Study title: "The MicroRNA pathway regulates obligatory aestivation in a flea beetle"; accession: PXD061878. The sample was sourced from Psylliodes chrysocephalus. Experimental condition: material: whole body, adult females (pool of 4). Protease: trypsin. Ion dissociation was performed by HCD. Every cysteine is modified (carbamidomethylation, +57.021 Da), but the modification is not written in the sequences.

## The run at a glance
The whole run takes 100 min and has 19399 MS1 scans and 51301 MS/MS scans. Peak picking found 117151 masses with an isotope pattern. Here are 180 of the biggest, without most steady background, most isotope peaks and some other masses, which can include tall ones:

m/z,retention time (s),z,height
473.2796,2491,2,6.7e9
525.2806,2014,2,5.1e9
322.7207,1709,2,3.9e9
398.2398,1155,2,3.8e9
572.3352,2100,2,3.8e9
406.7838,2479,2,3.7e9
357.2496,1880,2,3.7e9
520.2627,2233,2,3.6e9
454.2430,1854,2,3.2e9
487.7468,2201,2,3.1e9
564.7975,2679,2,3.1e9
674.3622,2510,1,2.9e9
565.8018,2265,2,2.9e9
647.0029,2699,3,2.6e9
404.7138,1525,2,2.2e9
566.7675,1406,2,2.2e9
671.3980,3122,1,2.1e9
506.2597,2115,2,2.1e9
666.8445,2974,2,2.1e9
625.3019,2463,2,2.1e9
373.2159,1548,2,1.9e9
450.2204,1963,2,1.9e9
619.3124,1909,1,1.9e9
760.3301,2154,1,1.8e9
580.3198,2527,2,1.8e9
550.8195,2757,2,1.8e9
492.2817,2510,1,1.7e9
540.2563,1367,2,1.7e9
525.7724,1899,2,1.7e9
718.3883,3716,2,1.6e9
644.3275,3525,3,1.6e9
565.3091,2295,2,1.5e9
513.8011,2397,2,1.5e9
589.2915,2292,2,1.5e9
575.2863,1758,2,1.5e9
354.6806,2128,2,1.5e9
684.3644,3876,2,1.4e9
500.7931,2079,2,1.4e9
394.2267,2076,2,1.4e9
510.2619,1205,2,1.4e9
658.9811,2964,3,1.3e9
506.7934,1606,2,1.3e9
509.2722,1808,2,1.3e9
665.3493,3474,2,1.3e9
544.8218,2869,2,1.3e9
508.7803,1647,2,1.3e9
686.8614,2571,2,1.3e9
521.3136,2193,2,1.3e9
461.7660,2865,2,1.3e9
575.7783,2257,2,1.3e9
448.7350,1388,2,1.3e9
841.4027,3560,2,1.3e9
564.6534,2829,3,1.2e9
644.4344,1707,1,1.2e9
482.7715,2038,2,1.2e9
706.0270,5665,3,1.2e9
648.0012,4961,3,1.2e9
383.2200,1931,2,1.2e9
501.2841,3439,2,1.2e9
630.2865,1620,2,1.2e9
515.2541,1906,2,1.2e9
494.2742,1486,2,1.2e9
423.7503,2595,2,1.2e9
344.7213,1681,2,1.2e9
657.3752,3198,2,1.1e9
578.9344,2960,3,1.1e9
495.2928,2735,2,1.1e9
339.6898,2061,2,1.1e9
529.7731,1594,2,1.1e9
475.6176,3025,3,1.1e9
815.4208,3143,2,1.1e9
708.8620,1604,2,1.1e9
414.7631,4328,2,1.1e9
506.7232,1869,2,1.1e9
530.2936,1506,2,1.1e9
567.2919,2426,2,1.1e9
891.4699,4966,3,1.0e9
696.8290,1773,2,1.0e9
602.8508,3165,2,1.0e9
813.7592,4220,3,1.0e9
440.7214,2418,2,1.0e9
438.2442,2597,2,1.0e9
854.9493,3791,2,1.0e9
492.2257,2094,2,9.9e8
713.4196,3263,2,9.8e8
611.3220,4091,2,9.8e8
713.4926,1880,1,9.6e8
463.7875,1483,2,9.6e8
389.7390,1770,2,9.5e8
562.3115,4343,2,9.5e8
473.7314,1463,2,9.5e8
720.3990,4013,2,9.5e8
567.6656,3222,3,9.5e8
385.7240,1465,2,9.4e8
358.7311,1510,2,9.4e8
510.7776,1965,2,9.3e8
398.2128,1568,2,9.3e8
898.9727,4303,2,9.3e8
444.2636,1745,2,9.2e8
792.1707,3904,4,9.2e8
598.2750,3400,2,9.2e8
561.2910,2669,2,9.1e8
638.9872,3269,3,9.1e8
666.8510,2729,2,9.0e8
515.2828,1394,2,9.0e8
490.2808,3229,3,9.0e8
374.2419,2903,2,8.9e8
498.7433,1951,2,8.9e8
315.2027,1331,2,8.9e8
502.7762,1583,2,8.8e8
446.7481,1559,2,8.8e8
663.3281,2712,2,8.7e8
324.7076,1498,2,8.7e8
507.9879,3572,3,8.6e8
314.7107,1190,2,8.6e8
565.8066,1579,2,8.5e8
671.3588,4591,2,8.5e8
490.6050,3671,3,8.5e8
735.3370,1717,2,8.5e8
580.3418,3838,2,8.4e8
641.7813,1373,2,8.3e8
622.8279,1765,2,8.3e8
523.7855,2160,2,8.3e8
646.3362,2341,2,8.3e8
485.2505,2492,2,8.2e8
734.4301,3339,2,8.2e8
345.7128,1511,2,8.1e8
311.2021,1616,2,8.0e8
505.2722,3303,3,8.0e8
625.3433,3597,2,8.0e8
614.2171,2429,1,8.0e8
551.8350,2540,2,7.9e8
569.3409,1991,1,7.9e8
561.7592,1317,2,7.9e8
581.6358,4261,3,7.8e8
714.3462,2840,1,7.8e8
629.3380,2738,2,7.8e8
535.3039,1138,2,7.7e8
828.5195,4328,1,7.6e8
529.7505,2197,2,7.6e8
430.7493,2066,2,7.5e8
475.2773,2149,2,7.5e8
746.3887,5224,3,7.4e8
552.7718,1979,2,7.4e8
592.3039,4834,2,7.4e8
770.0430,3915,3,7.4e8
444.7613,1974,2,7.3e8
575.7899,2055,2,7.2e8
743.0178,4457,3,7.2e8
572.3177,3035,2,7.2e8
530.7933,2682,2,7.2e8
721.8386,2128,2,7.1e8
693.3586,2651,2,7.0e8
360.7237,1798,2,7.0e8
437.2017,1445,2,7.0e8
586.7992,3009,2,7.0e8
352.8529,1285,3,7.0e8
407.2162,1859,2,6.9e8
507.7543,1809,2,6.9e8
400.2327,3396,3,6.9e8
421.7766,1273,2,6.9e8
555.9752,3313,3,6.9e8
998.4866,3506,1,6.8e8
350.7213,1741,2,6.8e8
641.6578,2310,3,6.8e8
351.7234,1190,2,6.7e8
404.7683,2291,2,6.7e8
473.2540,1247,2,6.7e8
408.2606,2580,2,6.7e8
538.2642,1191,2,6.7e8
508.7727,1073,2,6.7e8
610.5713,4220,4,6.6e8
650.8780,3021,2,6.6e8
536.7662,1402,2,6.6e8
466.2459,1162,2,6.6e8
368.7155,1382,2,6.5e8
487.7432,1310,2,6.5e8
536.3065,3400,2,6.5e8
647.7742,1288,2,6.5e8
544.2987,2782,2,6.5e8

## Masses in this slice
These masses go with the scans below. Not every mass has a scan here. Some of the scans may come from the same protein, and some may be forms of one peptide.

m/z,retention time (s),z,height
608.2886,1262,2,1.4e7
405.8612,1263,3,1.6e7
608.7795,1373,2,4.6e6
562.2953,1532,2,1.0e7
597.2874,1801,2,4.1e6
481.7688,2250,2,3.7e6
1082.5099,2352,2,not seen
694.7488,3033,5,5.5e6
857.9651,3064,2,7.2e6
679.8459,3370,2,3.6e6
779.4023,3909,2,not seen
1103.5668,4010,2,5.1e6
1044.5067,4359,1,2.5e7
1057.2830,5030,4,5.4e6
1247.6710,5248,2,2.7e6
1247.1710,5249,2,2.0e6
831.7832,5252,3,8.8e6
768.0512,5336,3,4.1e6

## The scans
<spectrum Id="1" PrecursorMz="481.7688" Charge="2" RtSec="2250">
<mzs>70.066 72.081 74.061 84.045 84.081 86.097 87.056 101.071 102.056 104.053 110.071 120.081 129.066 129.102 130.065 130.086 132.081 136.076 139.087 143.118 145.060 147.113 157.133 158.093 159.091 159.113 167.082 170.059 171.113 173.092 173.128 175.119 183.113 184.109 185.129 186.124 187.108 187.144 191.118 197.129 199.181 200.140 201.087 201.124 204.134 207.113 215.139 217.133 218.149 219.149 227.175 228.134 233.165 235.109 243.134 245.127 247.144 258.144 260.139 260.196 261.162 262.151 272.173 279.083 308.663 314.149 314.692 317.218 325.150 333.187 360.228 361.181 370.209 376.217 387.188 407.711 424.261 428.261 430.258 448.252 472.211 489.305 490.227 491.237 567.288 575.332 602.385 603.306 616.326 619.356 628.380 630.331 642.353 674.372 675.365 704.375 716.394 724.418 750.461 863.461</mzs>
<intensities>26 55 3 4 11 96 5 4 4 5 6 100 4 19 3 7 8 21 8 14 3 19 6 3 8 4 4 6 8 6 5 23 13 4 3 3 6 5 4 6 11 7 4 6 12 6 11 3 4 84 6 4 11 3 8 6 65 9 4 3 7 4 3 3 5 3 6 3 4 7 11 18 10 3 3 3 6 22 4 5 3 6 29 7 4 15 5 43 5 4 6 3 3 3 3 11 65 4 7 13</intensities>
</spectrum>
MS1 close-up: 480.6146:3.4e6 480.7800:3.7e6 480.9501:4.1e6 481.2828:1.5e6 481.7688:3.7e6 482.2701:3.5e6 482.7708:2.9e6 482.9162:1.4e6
What each peak is:
  120.081 imm. F
  86.097 imm. L/I
  219.149 a2
  716.394 y6
  247.144 b2
  72.081 imm. V
  603.306 y5
  490.227 y4
  175.119 y1
  361.181 y3
  863.461 y7
  199.181 int LL-CO
  233.165 int FL-CO
  215.139 int LE-CO
  360.228 b3
  243.134 int LE
  261.162 int FL
  227.175 int LL
  84.045 imm. E-H2O
  102.056 imm. E
  158.093 y1-NH3
  472.211 y4-H2O
Assignment: VFLLEGER
Reliability: 0.99
Source protein: Fatty acyl-CoA reductase (PSYICH_LOCUS503, A0A9P0CHH5)

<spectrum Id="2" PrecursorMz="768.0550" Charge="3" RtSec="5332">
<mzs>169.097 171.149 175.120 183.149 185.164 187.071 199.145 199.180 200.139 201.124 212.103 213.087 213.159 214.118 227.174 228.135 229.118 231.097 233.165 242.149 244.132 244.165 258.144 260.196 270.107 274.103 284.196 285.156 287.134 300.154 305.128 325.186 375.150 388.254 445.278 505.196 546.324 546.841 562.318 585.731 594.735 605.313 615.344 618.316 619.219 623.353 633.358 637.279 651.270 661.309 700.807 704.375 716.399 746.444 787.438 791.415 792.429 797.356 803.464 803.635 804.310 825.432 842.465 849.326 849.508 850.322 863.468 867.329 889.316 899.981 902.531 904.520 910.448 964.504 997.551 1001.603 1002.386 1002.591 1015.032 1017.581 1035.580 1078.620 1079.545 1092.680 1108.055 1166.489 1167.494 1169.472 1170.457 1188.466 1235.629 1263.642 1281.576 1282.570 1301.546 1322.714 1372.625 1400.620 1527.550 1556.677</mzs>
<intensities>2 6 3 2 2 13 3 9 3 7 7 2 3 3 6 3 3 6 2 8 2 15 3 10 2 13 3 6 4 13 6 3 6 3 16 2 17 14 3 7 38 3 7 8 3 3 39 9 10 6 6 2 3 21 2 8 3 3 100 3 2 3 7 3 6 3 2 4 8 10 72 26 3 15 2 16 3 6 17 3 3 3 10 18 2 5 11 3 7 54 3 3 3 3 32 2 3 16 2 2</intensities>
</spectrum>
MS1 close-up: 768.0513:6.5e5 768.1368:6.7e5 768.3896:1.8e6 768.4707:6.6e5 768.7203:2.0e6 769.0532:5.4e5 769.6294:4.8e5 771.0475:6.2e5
What each peak is:
  803.464 y8
  902.531 y9
  1188.466 b11
  633.358 y6
  1301.546 b12
  746.444 y7
  1015.032 y19²⁺
  546.324 y5
  445.278 y4
  1001.603 y10
  1400.620 b13
  964.504 y18²⁺
  274.103 b3
  187.071 int GE
  260.196 y2
  1079.545 y20²⁺
  899.981 y17²⁺
  242.149 int QI
  201.124 int LS
  1170.457 b11-H2O
  842.465 y16²⁺
  615.344 y6-H2O
  375.150 b4
  231.097 int ET
  171.149 int VV-CO
  867.329 b8
  287.134 int TGQ
  258.144 int GLS
  199.145 int VV
  388.254 y3
  850.322 b8-H2O+i
  849.326 b8-H2O
  213.159 int LV
  1372.625 a13
  619.219 b6
  1322.714 y13
  213.087 int ET-H2O
  1108.055 y21²⁺
  185.164 int LV-CO
Assignment: SGETEDTFIADLVVGLSTGQIK plus a sodium ion in place of a proton (+21.982 Da), site not determined
Reliability: 0.90
Source protein: Enolase (PSYICH_LOCUS12029, A0A9P0GK15)

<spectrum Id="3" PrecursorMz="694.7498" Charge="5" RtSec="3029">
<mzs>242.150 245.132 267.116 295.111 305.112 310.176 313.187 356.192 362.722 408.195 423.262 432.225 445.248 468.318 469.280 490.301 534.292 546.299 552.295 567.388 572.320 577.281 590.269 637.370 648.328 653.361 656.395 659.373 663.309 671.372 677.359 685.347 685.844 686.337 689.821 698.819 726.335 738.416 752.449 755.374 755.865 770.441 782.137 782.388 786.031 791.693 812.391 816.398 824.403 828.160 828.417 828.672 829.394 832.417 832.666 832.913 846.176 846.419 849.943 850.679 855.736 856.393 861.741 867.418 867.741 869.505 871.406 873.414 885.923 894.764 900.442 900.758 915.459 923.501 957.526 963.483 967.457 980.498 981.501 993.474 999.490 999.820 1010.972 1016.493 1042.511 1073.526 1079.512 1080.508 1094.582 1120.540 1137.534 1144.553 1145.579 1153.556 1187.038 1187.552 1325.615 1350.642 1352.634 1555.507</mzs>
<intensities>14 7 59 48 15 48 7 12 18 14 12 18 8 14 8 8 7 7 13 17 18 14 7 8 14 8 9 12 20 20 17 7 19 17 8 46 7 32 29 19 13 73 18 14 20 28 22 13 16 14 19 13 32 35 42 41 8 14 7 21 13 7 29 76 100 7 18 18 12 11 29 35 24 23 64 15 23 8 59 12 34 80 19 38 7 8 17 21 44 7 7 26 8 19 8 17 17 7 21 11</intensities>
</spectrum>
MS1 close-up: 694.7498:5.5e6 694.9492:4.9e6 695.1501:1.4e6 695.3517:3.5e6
What each peak is:
  999.820 y26³⁺+i
  867.418 y22³⁺
  770.441 b8
  310.176 y2
  698.819 y12²⁺
  1016.493 y8
  999.490 y26³⁺
  829.394 y21³⁺
  900.442 y23³⁺
  791.693 y20³⁺
  915.459 y7
  967.457 y16²⁺
  812.391 y14²⁺
  663.309 y11²⁺
  671.372 b7
  828.417 y6
  1153.556 y9
  1010.972 y17²⁺
  755.374 y13²⁺
  1079.512 y18²⁺
  1325.615 y11
  577.281 y9²⁺
  242.150 int LAG
  552.295 y4
  356.192 int NLAG
  423.262 y3
  885.923 y15²⁺
  653.361 b7-H2O
  980.498 b18²⁺
  1187.038 y20²⁺
  689.821 y12-H2O²⁺
  849.943 b16²⁺
  869.505 b9
  534.292 y4-H2O
  313.187 int VVN
Assignment: AATTKPTVVNLTNHSYFNLAGDHTSFEEIYK via the M+1 peak
Reliability: 0.99
Source protein: Aldose 1-epimerase (PSYICH_LOCUS2134, A0A9P0CKM4)

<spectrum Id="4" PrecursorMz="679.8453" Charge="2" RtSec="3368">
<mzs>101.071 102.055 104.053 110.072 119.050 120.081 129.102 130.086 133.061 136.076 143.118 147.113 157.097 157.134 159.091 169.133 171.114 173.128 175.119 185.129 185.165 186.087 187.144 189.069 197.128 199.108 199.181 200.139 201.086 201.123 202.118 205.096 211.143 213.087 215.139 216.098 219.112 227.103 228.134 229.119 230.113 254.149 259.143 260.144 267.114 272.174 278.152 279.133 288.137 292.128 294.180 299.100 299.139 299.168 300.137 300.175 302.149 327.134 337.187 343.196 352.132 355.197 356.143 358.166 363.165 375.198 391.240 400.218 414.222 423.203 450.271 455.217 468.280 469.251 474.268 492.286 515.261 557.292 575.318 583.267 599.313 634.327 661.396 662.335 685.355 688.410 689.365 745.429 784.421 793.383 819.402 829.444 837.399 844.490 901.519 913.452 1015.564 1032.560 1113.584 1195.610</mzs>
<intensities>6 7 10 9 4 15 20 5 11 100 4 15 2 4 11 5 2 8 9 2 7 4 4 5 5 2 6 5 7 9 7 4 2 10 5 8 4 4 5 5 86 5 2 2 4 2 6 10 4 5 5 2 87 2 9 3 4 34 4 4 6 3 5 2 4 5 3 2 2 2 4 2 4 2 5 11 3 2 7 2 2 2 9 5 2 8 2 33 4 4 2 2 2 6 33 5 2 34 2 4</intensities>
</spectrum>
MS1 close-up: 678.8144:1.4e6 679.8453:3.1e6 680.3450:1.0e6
What each peak is:
  136.076 imm. Y
  299.139 a2
  1032.560 y10
  327.134 b2
  745.429 y7
  901.519 y9
  129.102 y1-H2O
  147.113 y1
  492.286 y4
  104.053 imm. M
  201.123 int VT
  688.410 y6
  173.128 int VT-CO
  352.132 int YMG
  844.490 y8
  278.152 y2
  130.086 y1-NH3
  169.133 int PV-CO
  474.268 y4-H2O
  197.128 int PV
  215.139 int TL
  254.149 int VGP
  189.069 int MG
  288.137 int MGV
  1195.610 y11
  187.144 int TL-CO
  391.240 y3
  355.197 int GPVT
  157.097 int GV
  260.144 y2-H2O
Assignment: YYMGVGPVTLMK
Reliability: 0.80
Other candidates: YYMGVGPVTMIK [0.20]
Source protein: Fatty acyl-CoA reductase (PSYICH_LOCUS503, A0A9P0CHH5), if the peptide is right

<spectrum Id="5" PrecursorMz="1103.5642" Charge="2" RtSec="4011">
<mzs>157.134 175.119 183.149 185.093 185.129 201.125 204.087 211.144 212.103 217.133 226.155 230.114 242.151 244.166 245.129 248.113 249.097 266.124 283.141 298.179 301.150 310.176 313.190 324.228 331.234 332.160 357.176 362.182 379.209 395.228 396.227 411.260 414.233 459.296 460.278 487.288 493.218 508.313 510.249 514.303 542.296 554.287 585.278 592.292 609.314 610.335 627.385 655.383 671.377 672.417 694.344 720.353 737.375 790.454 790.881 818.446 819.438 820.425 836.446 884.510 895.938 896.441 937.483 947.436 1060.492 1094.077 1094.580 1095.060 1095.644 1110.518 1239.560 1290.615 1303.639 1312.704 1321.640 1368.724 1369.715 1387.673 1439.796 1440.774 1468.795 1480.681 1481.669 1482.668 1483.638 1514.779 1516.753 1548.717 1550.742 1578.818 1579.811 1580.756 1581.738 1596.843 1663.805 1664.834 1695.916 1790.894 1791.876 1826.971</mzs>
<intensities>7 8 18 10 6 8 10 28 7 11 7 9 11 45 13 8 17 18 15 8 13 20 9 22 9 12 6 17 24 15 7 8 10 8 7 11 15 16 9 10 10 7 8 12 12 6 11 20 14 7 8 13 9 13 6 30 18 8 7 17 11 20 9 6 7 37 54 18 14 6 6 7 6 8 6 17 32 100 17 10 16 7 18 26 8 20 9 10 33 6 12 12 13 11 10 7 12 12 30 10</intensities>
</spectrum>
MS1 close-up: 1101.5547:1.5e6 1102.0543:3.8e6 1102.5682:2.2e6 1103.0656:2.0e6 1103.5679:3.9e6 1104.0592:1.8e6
What each peak is:
  1387.673 y12
  1550.742 y13
  818.446 b7
  324.228 int PLL
  310.176 y2
  655.383 b6
  508.313 int PSPLL
  395.228 int PSPL
  671.377 int PSPLLY
  245.129 b2
  790.454 a7
  332.160 b3
  1580.756 b14
  627.385 a6
  217.133 a2
  487.288 int PLLY
  1663.805 y14
  514.303 a5
  542.296 b5
  937.483 y16²⁺
  411.260 int SPLL
  694.344 y12²⁺
  1290.615 y11
Assignment: FPSPLLYPGETYNTTTIYK via the M+1 peak
Reliability: 0.90
Source protein: Aldose 1-epimerase (PSYICH_LOCUS2134, A0A9P0CKM4)

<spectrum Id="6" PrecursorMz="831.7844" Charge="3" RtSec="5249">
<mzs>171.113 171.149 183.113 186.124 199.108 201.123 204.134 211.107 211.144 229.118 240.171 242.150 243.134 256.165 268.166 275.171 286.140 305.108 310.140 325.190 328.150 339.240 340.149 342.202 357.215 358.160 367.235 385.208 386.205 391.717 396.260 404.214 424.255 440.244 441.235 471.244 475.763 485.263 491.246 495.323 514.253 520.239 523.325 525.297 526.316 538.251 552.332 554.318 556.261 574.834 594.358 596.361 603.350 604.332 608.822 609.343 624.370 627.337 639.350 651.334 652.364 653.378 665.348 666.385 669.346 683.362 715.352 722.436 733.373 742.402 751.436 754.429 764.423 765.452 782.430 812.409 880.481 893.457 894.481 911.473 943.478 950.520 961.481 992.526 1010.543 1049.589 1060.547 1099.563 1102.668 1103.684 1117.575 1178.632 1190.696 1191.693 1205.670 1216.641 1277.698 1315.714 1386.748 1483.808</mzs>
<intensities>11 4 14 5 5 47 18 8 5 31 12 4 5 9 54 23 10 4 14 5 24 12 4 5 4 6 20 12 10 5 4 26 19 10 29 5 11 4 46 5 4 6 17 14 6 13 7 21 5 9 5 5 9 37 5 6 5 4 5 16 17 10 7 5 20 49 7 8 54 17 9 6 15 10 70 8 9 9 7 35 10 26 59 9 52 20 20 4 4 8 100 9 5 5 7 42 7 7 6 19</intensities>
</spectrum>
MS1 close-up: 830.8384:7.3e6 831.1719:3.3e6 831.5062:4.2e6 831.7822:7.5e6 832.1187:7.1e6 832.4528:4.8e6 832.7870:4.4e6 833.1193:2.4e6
What each peak is:
  1117.575 y11
  782.430 b7
  961.481 y9
  268.166 int VPA
  733.373 y7
  1010.543 b9
  683.362 int PTELLE
  201.123 a2
  491.246 y5
  1216.641 y12
  604.332 y6
  911.473 b8
  229.118 b2
  441.235 int PTEL
  404.214 y4
  328.150 int PTE
  275.171 y3
  554.318 int PTELL
  1060.547 y10
  367.235 int VPAV
  669.346 b6
  1483.808 y15
  424.255 int PAVVG
  204.134 y2
  523.325 int PAVVGV
  742.402 y15²⁺
  651.334 b6-H2O
  764.423 b7-H2O
  310.140 int PTE-H2O
  538.251 b5-H2O
  385.208 int VGVE
  171.113 int AV
  286.140 int GVE
  386.205 y4-H2O
  943.478 y9-H2O
  1178.632 b11
  893.457 b8-H2O
  256.165 int VVG
  992.526 b9-H2O
  211.107 b2-H2O
  1315.714 y13
  1277.698 b12
  754.429 a7
  1386.748 y14
  358.160 int EVE
  243.134 int EL
  186.124 y2-H2O
  342.202 int LEV
  199.108 int PT
  608.822 y12²⁺
  471.244 int EVEL
  556.261 b5
  1099.563 y11-H2O
  340.149 int EVE-H2O
  485.263 int ELLE
Assignment: EVPTELLEVPAVVGVEVELSEAGK
Reliability: 0.99
Source protein: Uncharacterized protein (PSYICH_LOCUS1491, A0A9P0G7Y1)

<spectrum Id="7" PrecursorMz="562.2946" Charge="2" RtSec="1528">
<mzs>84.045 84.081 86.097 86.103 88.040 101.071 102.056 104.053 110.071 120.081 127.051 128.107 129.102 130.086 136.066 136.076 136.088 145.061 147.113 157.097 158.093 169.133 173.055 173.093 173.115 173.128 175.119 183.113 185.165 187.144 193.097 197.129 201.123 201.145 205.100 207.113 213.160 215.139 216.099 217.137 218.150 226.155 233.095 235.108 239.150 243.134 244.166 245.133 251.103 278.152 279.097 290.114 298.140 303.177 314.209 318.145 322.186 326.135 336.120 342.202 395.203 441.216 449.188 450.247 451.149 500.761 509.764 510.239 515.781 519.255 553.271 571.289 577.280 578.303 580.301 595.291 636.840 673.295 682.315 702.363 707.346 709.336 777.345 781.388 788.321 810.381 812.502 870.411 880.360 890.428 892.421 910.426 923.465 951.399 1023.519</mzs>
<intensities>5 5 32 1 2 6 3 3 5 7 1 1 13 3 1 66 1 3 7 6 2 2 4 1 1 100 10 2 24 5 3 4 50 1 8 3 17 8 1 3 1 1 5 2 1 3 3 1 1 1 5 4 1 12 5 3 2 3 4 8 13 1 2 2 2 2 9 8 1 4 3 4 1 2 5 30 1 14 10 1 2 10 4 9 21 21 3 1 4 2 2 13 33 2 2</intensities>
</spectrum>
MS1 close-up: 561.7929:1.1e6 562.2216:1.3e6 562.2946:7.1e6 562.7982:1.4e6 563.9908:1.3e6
What each peak is:
  136.076 imm. Y
  86.097 imm. L/I
  185.165 a2
  213.160 b2
  910.426 y7
  303.177 y2
  175.119 y1
  682.315 y5
  781.388 y6
  342.202 b3
  101.071 imm. Q
  314.209 a3
  84.045 imm. E-H2O
  519.255 y4
  102.056 imm. E
  892.421 y7-H2O
  158.093 y1-NH3
  88.040 imm. D
  1023.519 y8
Assignment: VLEVYTDQR via the M+1 peak
Reliability: 0.99
Source protein: Aldose 1-epimerase (PSYICH_LOCUS2134, A0A9P0CKM4)

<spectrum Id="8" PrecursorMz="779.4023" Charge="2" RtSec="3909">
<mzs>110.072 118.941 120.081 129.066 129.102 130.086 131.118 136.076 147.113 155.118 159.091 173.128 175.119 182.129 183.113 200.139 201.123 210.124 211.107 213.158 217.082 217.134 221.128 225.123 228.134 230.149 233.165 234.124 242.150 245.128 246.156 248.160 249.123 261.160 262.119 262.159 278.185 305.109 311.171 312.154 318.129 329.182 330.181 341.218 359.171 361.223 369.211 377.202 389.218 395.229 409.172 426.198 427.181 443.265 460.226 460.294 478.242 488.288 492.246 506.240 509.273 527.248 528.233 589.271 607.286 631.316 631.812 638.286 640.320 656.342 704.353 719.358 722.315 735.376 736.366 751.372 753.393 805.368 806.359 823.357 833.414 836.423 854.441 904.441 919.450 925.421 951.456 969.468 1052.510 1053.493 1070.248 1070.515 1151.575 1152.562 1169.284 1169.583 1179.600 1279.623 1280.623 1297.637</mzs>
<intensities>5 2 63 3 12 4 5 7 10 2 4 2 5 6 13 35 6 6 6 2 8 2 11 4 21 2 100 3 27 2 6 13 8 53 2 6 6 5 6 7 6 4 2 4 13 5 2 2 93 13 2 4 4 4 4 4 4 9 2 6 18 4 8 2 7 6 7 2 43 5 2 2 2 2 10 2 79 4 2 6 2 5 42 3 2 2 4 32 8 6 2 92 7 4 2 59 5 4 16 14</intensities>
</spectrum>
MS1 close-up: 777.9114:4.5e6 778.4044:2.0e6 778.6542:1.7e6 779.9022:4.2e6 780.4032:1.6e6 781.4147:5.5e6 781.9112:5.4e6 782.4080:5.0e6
What each peak is:
  233.165 a2
  389.218 b3
  1070.515 y9
  753.393 y6
  120.081 imm. F
  1169.583 y10
  261.160 b2
  640.320 y11-H2O²⁺
  854.441 y7
  200.139 int QV-CO
  969.468 y8
  242.150 int LQ
  228.134 int QV
  509.273 y4
  1280.623 y11-NH3
  1297.637 y11
  248.160 y2
  395.229 y3
  359.171 int PFN
  183.113 int VT-H2O
  129.102 y1-H2O
  221.128 int FT-CO
  736.366 y6-NH3
  147.113 y1
  488.288 b4
  217.082 int TD
  249.123 int FT
  1052.510 y9-H2O
  607.286 int PFNFT
  1151.575 y10-H2O
  1053.493 y9-NH3
  506.240 int PFNF
  201.123 int VT
  311.171 int QVT-H2O
  318.129 int TDT
  656.342 y5
  836.423 y7-H2O
  361.223 a3
  130.086 y1-NH3
  1152.562 y10-NH3
  951.456 y8-H2O
  341.218 int LQV
  329.182 int QVT
  460.294 a4
  527.248 y9-NH3²⁺
  1279.623 y11-H2O
  234.124 int FN-CO
  377.202 y6²⁺
  217.134 int PF-CO
  173.128 int VT-CO
  735.376 y6-H2O
  492.246 y4-NH3
  230.149 y2-H2O
  245.128 int PF
  262.119 int FN
Assignment: FLQVTDTPFNFTK
Reliability: 0.99
Source protein: Aldose 1-epimerase (PSYICH_LOCUS2134, A0A9P0CKM4)

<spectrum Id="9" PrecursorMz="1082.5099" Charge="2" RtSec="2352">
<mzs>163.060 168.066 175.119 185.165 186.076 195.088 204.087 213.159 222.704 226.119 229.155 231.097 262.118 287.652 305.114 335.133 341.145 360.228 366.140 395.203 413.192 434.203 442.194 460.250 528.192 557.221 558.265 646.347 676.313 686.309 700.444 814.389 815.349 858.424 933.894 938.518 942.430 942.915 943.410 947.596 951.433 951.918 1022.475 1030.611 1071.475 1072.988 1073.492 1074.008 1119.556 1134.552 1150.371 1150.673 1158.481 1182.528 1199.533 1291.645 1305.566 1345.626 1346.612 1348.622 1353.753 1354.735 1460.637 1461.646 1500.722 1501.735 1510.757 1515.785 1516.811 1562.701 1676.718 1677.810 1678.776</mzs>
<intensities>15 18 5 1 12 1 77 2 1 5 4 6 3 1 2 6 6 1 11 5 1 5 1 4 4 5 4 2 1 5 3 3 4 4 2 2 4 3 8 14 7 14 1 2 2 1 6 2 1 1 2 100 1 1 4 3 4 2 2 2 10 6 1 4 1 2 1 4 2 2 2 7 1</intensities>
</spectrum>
What each peak is:
  1073.492 prec-NH3²⁺
  686.309 b6
  1461.646 y13-NH3+i
  815.349 b7
  858.424 y8
  460.250 y4
  1305.566 b11
  646.347 y6
  1158.481 b10
  1072.988 prec-H2O²⁺
  195.088 b2
  1460.637 y13-NH3
  413.192 b4
  1119.556 y10
Assignment: HGAFCLETQNFPDSVNQAK via the M+1 peak
Reliability: 0.75
Source protein: Aldose 1-epimerase (PSYICH_LOCUS2134, A0A9P0CKM4), if the peptide is right

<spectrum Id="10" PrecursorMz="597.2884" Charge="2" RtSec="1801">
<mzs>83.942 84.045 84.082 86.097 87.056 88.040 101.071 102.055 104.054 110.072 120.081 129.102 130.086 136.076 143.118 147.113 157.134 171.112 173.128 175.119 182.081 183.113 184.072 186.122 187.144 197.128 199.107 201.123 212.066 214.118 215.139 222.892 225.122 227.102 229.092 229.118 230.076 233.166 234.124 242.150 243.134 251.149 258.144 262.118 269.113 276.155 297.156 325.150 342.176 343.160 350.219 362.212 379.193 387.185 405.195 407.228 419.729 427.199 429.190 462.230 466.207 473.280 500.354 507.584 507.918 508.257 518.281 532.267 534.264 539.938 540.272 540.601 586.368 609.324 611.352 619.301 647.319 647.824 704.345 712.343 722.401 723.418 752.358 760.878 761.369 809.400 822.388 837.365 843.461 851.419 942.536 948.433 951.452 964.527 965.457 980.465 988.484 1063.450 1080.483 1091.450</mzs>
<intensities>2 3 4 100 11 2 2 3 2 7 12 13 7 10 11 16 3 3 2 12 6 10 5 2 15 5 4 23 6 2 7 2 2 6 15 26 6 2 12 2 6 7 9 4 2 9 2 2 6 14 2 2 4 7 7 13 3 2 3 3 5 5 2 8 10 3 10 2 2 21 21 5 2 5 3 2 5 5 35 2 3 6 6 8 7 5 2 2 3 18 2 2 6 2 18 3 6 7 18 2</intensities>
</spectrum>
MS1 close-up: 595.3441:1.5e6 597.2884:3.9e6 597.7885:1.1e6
What each peak is:
  86.097 imm. L/I
  704.345 y6
  229.118 b2
  201.123 a2
  1080.483 y9
  965.457 y8
  851.419 y7
  147.113 y1
  343.160 b3
  129.102 y1-H2O
  234.124 int NF-CO
  120.081 imm. F
  87.056 imm. N
  518.281 y4
  276.155 y2
  258.144 y2-H2O
  387.185 y3-H2O
  130.086 y1-NH3
  405.195 y3
  215.139 int EI-CO
  1063.450 y9-NH3
  230.076 int DN
  243.134 int EI
  647.319 y5
  84.082 imm. K-NH3
  262.118 int NF
  102.055 imm. E
  84.045 imm. E-H2O
  325.150 b3-H2O
  88.040 imm. D
  225.122 int EI-H2O
  948.433 y8-NH3
Assignment: IDNFGEIEEK
Reliability: 0.99
Source protein: Aldose 1-epimerase (PSYICH_LOCUS2134, A0A9P0CKM4)

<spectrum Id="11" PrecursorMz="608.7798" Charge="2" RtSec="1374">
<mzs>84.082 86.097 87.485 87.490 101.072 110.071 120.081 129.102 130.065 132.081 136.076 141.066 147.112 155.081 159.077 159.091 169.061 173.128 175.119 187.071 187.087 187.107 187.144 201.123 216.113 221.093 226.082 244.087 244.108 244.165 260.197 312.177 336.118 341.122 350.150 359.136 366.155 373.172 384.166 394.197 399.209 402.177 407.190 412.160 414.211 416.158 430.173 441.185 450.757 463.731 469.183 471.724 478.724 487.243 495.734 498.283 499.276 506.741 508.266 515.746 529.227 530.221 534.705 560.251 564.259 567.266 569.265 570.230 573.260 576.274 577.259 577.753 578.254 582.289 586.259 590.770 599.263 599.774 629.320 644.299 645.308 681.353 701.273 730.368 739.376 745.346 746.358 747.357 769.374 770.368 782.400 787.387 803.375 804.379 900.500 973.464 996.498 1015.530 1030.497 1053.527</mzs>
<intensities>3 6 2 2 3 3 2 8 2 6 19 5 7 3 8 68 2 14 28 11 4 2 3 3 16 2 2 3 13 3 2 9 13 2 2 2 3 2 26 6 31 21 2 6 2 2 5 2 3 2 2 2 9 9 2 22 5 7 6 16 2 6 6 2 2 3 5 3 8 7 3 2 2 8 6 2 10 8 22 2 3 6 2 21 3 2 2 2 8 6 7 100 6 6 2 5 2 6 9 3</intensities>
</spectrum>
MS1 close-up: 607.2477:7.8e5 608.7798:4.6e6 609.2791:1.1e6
What each peak is:
  787.387 y7
  159.091 imm. W
  399.209 y3
  175.119 y1
  629.320 y5
  498.283 y4
  402.177 a4
  730.368 y6
  216.113 int GW-CO
  515.746 y9²⁺
  244.108 int GW
  187.071 b2
  487.243 y8²⁺
  1030.497 y9
  478.724 y8-NH3²⁺
  312.177 y2
  573.260 y10²⁺
  769.374 y7-H2O
  599.774 prec-H2O²⁺
  159.077 a2
  506.741 y9-H2O²⁺
  394.197 y7²⁺
  770.368 y7-NH3
  412.160 b4-H2O
  430.173 b4
  973.464 y8
  570.230 b6-H2O
  110.071 imm. H
  359.136 int N[+0.9840]GW
  169.061 b2-H2O
  416.158 int N[+0.9840]GWG
  469.183 b5-H2O
  564.259 y10-H2O²⁺
  701.273 b7-H2O
  187.107 int VS
  226.082 b3-H2O
Assignment: AN[+0.9840]GWGTMVSHR
Reliability: 0.99
Source protein: Enolase (PSYICH_LOCUS12029, A0A9P0GK15)

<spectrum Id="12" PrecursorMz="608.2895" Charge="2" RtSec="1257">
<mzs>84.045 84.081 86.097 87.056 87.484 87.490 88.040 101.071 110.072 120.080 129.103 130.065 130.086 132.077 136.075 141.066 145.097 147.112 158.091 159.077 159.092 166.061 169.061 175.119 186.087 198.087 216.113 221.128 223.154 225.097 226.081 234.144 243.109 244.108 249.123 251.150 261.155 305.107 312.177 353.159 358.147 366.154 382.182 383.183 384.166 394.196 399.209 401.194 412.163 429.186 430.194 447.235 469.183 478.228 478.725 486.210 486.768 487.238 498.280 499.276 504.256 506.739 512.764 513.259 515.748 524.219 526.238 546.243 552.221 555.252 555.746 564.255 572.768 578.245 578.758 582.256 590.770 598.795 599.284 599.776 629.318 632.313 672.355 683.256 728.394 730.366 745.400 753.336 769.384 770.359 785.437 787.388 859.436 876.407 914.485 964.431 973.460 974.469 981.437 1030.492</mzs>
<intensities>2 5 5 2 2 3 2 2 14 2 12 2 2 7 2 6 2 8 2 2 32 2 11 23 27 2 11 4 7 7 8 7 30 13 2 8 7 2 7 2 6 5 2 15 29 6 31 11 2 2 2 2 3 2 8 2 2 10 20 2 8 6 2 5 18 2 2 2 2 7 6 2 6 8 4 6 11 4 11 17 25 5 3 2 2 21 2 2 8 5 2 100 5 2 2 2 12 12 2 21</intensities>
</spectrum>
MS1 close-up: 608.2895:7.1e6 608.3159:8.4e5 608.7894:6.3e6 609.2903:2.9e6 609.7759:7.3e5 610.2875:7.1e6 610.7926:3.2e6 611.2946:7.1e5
Compared with scan 11, the neutral mass is about 0.98 Da lighter. Recurring here: scan 11's y5, y6, y7, y7²⁺, y8, y8²⁺, y9 and y9²⁺. Moved by the same mass, divided by the ion's charge: scan 11's b2 to 186.087, b4 to 429.186, y10²⁺ to 572.768.
What each peak is:
  787.388 y7
  159.092 imm. W
  399.209 y3
  243.109 b3
  186.087 b2
  629.318 y5
  175.119 y1
  730.366 y6
  1030.492 y9
  498.280 y4
  515.748 y9²⁺
  599.776 prec-NH3²⁺
  110.072 imm. H
  244.108 int GW
  974.469 y8+i
  973.460 y8
  599.284 prec-H2O²⁺
  216.113 int GW-CO
  401.194 a4
  169.061 b2-NH3
  487.238 y8²⁺
  478.725 y8-NH3²⁺
  769.384 y7-H2O
  226.081 b3-NH3
  225.097 b3-H2O
  312.177 y2
  572.768 y10²⁺
  141.066 int GT-H2O
  394.196 y7²⁺
  506.739 y9-H2O²⁺
  770.359 y7-NH3
  469.183 b5-NH3
  158.091 a2
  564.255 y10-NH3²⁺
  412.163 b4-NH3
  429.186 b4
  159.077 int GT
  486.210 b5
  478.228 y8-H2O²⁺
  87.056 imm. N
  382.182 y3-NH3
Assignment: ANGWGTMVSHR
Reliability: 0.99
Source protein: Enolase (PSYICH_LOCUS12029, A0A9P0GK15)

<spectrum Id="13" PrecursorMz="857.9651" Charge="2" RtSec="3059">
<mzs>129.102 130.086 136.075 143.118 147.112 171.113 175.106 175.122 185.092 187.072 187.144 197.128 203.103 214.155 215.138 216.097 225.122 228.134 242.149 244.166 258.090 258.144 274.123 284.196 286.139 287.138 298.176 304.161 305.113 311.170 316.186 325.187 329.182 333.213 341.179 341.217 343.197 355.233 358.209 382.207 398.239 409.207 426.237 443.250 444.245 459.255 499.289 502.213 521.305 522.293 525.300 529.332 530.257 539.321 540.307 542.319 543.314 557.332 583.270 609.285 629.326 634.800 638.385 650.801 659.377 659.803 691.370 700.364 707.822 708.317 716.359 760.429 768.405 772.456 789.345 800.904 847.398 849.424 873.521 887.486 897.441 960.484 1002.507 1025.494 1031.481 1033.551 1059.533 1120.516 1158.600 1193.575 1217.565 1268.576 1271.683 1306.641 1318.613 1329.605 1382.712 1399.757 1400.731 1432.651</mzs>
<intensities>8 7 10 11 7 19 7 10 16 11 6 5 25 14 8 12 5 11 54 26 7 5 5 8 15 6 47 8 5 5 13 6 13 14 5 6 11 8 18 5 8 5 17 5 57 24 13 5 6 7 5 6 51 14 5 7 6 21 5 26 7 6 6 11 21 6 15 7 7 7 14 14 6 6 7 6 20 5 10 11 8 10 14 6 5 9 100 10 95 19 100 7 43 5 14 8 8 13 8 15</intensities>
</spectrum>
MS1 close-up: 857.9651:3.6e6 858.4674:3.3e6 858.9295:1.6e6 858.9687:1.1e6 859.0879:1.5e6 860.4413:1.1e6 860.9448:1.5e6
What each peak is:
  1059.533 y10
  1158.600 y11
  444.245 b4
  242.149 int IQ
  298.176 b3-H2O
  1271.683 y12
  244.166 y2
  203.103 b2
  459.255 y4
  557.332 b5
  659.377 y6
  358.209 y3
  426.237 b4-H2O
  185.092 b2-H2O
  691.370 y13-H2O²⁺
  539.321 b5-H2O
  214.155 int IQ-CO
  1002.507 y9
  316.186 b3
  216.097 int TN
  343.197 int TIQ
  887.486 y8
  1382.712 y13-NH3
  355.233 int IQI
  129.102 y1-H2O
  215.138 int TI
  398.239 int QIVG
  130.086 y1-NH3
  147.112 y1
  175.106 a2
  638.385 b6-H2O
  529.332 a5
  325.187 int TIQ-H2O
  341.217 int QIV
  772.456 y7
  187.144 int TI-CO
  540.307 b5-NH3
  341.179 y3-NH3
  197.128 int TI-H2O
Assignment: TTIQIVGDDLTVTNPK
Reliability: 0.99
Source protein: Enolase (PSYICH_LOCUS12029, A0A9P0GK15)

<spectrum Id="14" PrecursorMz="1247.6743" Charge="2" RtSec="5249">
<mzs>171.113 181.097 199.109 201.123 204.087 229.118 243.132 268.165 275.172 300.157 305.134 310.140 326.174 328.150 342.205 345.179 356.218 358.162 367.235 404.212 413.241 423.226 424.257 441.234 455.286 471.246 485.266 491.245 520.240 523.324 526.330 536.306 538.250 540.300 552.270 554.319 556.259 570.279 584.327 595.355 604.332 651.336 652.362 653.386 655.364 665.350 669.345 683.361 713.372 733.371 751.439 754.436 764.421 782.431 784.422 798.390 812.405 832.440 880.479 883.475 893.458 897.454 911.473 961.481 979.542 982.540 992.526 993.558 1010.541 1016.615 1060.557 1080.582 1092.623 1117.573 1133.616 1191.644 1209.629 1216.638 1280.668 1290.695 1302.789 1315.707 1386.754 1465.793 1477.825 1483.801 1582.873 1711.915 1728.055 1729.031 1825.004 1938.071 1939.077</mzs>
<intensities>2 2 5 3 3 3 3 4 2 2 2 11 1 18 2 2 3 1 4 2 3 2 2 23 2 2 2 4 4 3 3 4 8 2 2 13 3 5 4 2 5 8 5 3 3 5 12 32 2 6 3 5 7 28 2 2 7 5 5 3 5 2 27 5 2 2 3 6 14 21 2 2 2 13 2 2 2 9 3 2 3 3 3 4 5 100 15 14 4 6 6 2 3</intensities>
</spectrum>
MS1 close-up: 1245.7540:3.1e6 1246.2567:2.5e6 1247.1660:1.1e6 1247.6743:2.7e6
What each peak is:
  1483.801 y15
  683.361 int PTELLE
  782.431 b7
  911.473 b8
  441.234 int PTEL
  328.150 int PTE
  1582.873 y16
  1010.541 b9
  1711.915 y17
  1117.573 y11
  554.319 int PTELL
  669.345 b6
  310.140 int PTE-H2O
  1216.638 y12
  538.250 b5-H2O
  651.336 b6-H2O
  764.421 b7-H2O
  1825.004 y18
  733.371 y7
  961.481 y9
  893.458 b8-H2O
  754.436 a7
  832.440 y8
  604.332 y6
  199.109 int PT
  367.235 int VPAV
  1465.793 y15-H2O
  491.245 y5
  268.165 int VPA
  523.324 int PAVVGV
  556.259 b5
  1939.077 y19+i
  992.526 b9-H2O
  1315.707 y13
  356.218 int ELL
  201.123 a2
  243.132 int EL
  1386.754 y14
  229.118 b2
  883.475 a8
  181.097 int PT-H2O
  424.257 int PAVVG
  471.246 int EVEL
  1938.071 y19
  275.172 y3
  342.205 int LEV
  982.540 a9
  171.113 int AV
  1060.557 y10
  455.286 int LLEV
  404.212 y4
  358.162 int EVE
  326.174 b3
Assignment: EVPTELLEVPAVVGVEVELSEAGK via the M+1 peak
Reliability: 0.99
Source protein: Uncharacterized protein (PSYICH_LOCUS1491, A0A9P0G7Y1)

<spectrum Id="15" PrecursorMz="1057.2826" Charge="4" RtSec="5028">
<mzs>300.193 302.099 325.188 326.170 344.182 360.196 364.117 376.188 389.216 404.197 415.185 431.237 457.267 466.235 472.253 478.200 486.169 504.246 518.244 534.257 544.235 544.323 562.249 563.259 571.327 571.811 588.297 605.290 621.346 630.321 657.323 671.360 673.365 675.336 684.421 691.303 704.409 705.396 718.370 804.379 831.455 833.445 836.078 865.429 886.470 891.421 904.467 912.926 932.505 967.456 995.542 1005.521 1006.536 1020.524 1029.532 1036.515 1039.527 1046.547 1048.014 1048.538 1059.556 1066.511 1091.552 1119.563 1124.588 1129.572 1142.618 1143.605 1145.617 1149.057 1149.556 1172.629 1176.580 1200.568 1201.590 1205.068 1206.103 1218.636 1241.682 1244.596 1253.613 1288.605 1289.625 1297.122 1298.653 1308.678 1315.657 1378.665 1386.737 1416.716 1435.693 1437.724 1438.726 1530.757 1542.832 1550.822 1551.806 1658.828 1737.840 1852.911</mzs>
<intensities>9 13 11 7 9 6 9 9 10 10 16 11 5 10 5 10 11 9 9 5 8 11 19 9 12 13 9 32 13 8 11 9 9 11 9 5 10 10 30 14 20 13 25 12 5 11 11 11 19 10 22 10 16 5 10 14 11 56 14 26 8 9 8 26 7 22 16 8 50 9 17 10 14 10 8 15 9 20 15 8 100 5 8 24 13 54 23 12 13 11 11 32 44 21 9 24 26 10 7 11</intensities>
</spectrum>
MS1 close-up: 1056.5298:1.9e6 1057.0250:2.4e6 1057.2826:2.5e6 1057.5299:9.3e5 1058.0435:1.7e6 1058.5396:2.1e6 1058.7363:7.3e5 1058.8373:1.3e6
What each peak is:
  1253.613 y23²⁺
  1119.563 y10
  836.078 y23³⁺
  1297.122 y24²⁺
  995.542 b9
  1218.636 y11
  1142.618 b10
  1241.682 b11
  1205.068 y22²⁺
  1176.580 y21²⁺
  833.445 y7
  571.327 int PNIFV
  1378.665 y25²⁺
  865.429 b8-NH3
  325.188 int PNI
  1435.693 y26²⁺
  904.467 y8
  1005.521 y9
  671.360 b6
  300.193 b3
  344.182 y6-H2O²⁺
  1244.596 y23-H2O²⁺
  1201.590 y11-NH3
  1124.588 b10-H2O
  472.253 int PNIF
  886.470 y8-H2O
  1288.605 y24-NH3²⁺
Assignment: VLSIEEPNIFVINYSPGPVDTDMFNTIVNTAQSDEVKK via the M+2 peak
Reliability: 0.85
Source protein: Sepiapterin reductase (PSYICH_LOCUS8808, A0A9P0D1P7)

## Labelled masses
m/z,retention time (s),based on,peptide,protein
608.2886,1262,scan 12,ANGWGTMVSHR,Enolase (A0A9P0GK15)
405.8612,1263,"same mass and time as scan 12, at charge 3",ANGWGTMVSHR,Enolase (A0A9P0GK15)
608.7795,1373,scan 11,AN[+0.9840]GWGTMVSHR,Enolase (A0A9P0GK15)
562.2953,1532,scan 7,VLEVYTDQR via the M+1 peak,Aldose 1-epimerase (A0A9P0CKM4)
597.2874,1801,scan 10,IDNFGEIEEK,Aldose 1-epimerase (A0A9P0CKM4)
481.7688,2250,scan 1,VFLLEGER,Fatty acyl-CoA reductase (A0A9P0CHH5)
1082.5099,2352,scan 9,HGAFCLETQNFPDSVNQAK via the M+1 peak (uncertain),"Aldose 1-epimerase (A0A9P0CKM4), if the peptide is right"
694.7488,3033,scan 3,AATTKPTVVNLTNHSYFNLAGDHTSFEEIYK via the M+1 peak,Aldose 1-epimerase (A0A9P0CKM4)
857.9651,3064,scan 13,TTIQIVGDDLTVTNPK,Enolase (A0A9P0GK15)
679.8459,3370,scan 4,YYMGVGPVTLMK (uncertain),"Fatty acyl-CoA reductase (A0A9P0CHH5), if the peptide is right"
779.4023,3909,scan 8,FLQVTDTPFNFTK,Aldose 1-epimerase (A0A9P0CKM4)
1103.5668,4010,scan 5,FPSPLLYPGETYNTTTIYK via the M+1 peak,Aldose 1-epimerase (A0A9P0CKM4)
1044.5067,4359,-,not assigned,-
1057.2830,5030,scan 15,VLSIEEPNIFVINYSPGPVDTDMFNTIVNTAQSDEVKK via the M+2 peak,Sepiapterin reductase (A0A9P0D1P7)
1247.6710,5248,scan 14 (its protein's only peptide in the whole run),EVPTELLEVPAVVGVEVELSEAGK via the M+1 peak,Uncharacterized protein (A0A9P0G7Y1) (rests on one peptide)
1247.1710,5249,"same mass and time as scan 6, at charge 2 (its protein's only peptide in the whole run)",EVPTELLEVPAVVGVEVELSEAGK,Uncharacterized protein (A0A9P0G7Y1) (rests on one peptide)
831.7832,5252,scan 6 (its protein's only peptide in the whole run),EVPTELLEVPAVVGVEVELSEAGK,Uncharacterized protein (A0A9P0G7Y1) (rests on one peptide)
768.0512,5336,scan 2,SGETEDTFIADLVVGLSTGQIK with a sodium ion in place of a proton (+21.982 Da); the site is not settled,Enolase (A0A9P0GK15)

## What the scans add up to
- Scans 2, 11, 12 and 13: 3 peptides of Enolase (PSYICH_LOCUS12029, A0A9P0GK15). These scans cover residues 378-393 and 429-461 of its 499 residues.
- Scans 3, 5, 7, 8 and 10: 5 peptides of Aldose 1-epimerase (PSYICH_LOCUS2134, A0A9P0CKM4). These scans cover residues 18-27, 180-210, 233-245, 288-296 and 341-359 of its 363 residues. Scan 9 may belong here too.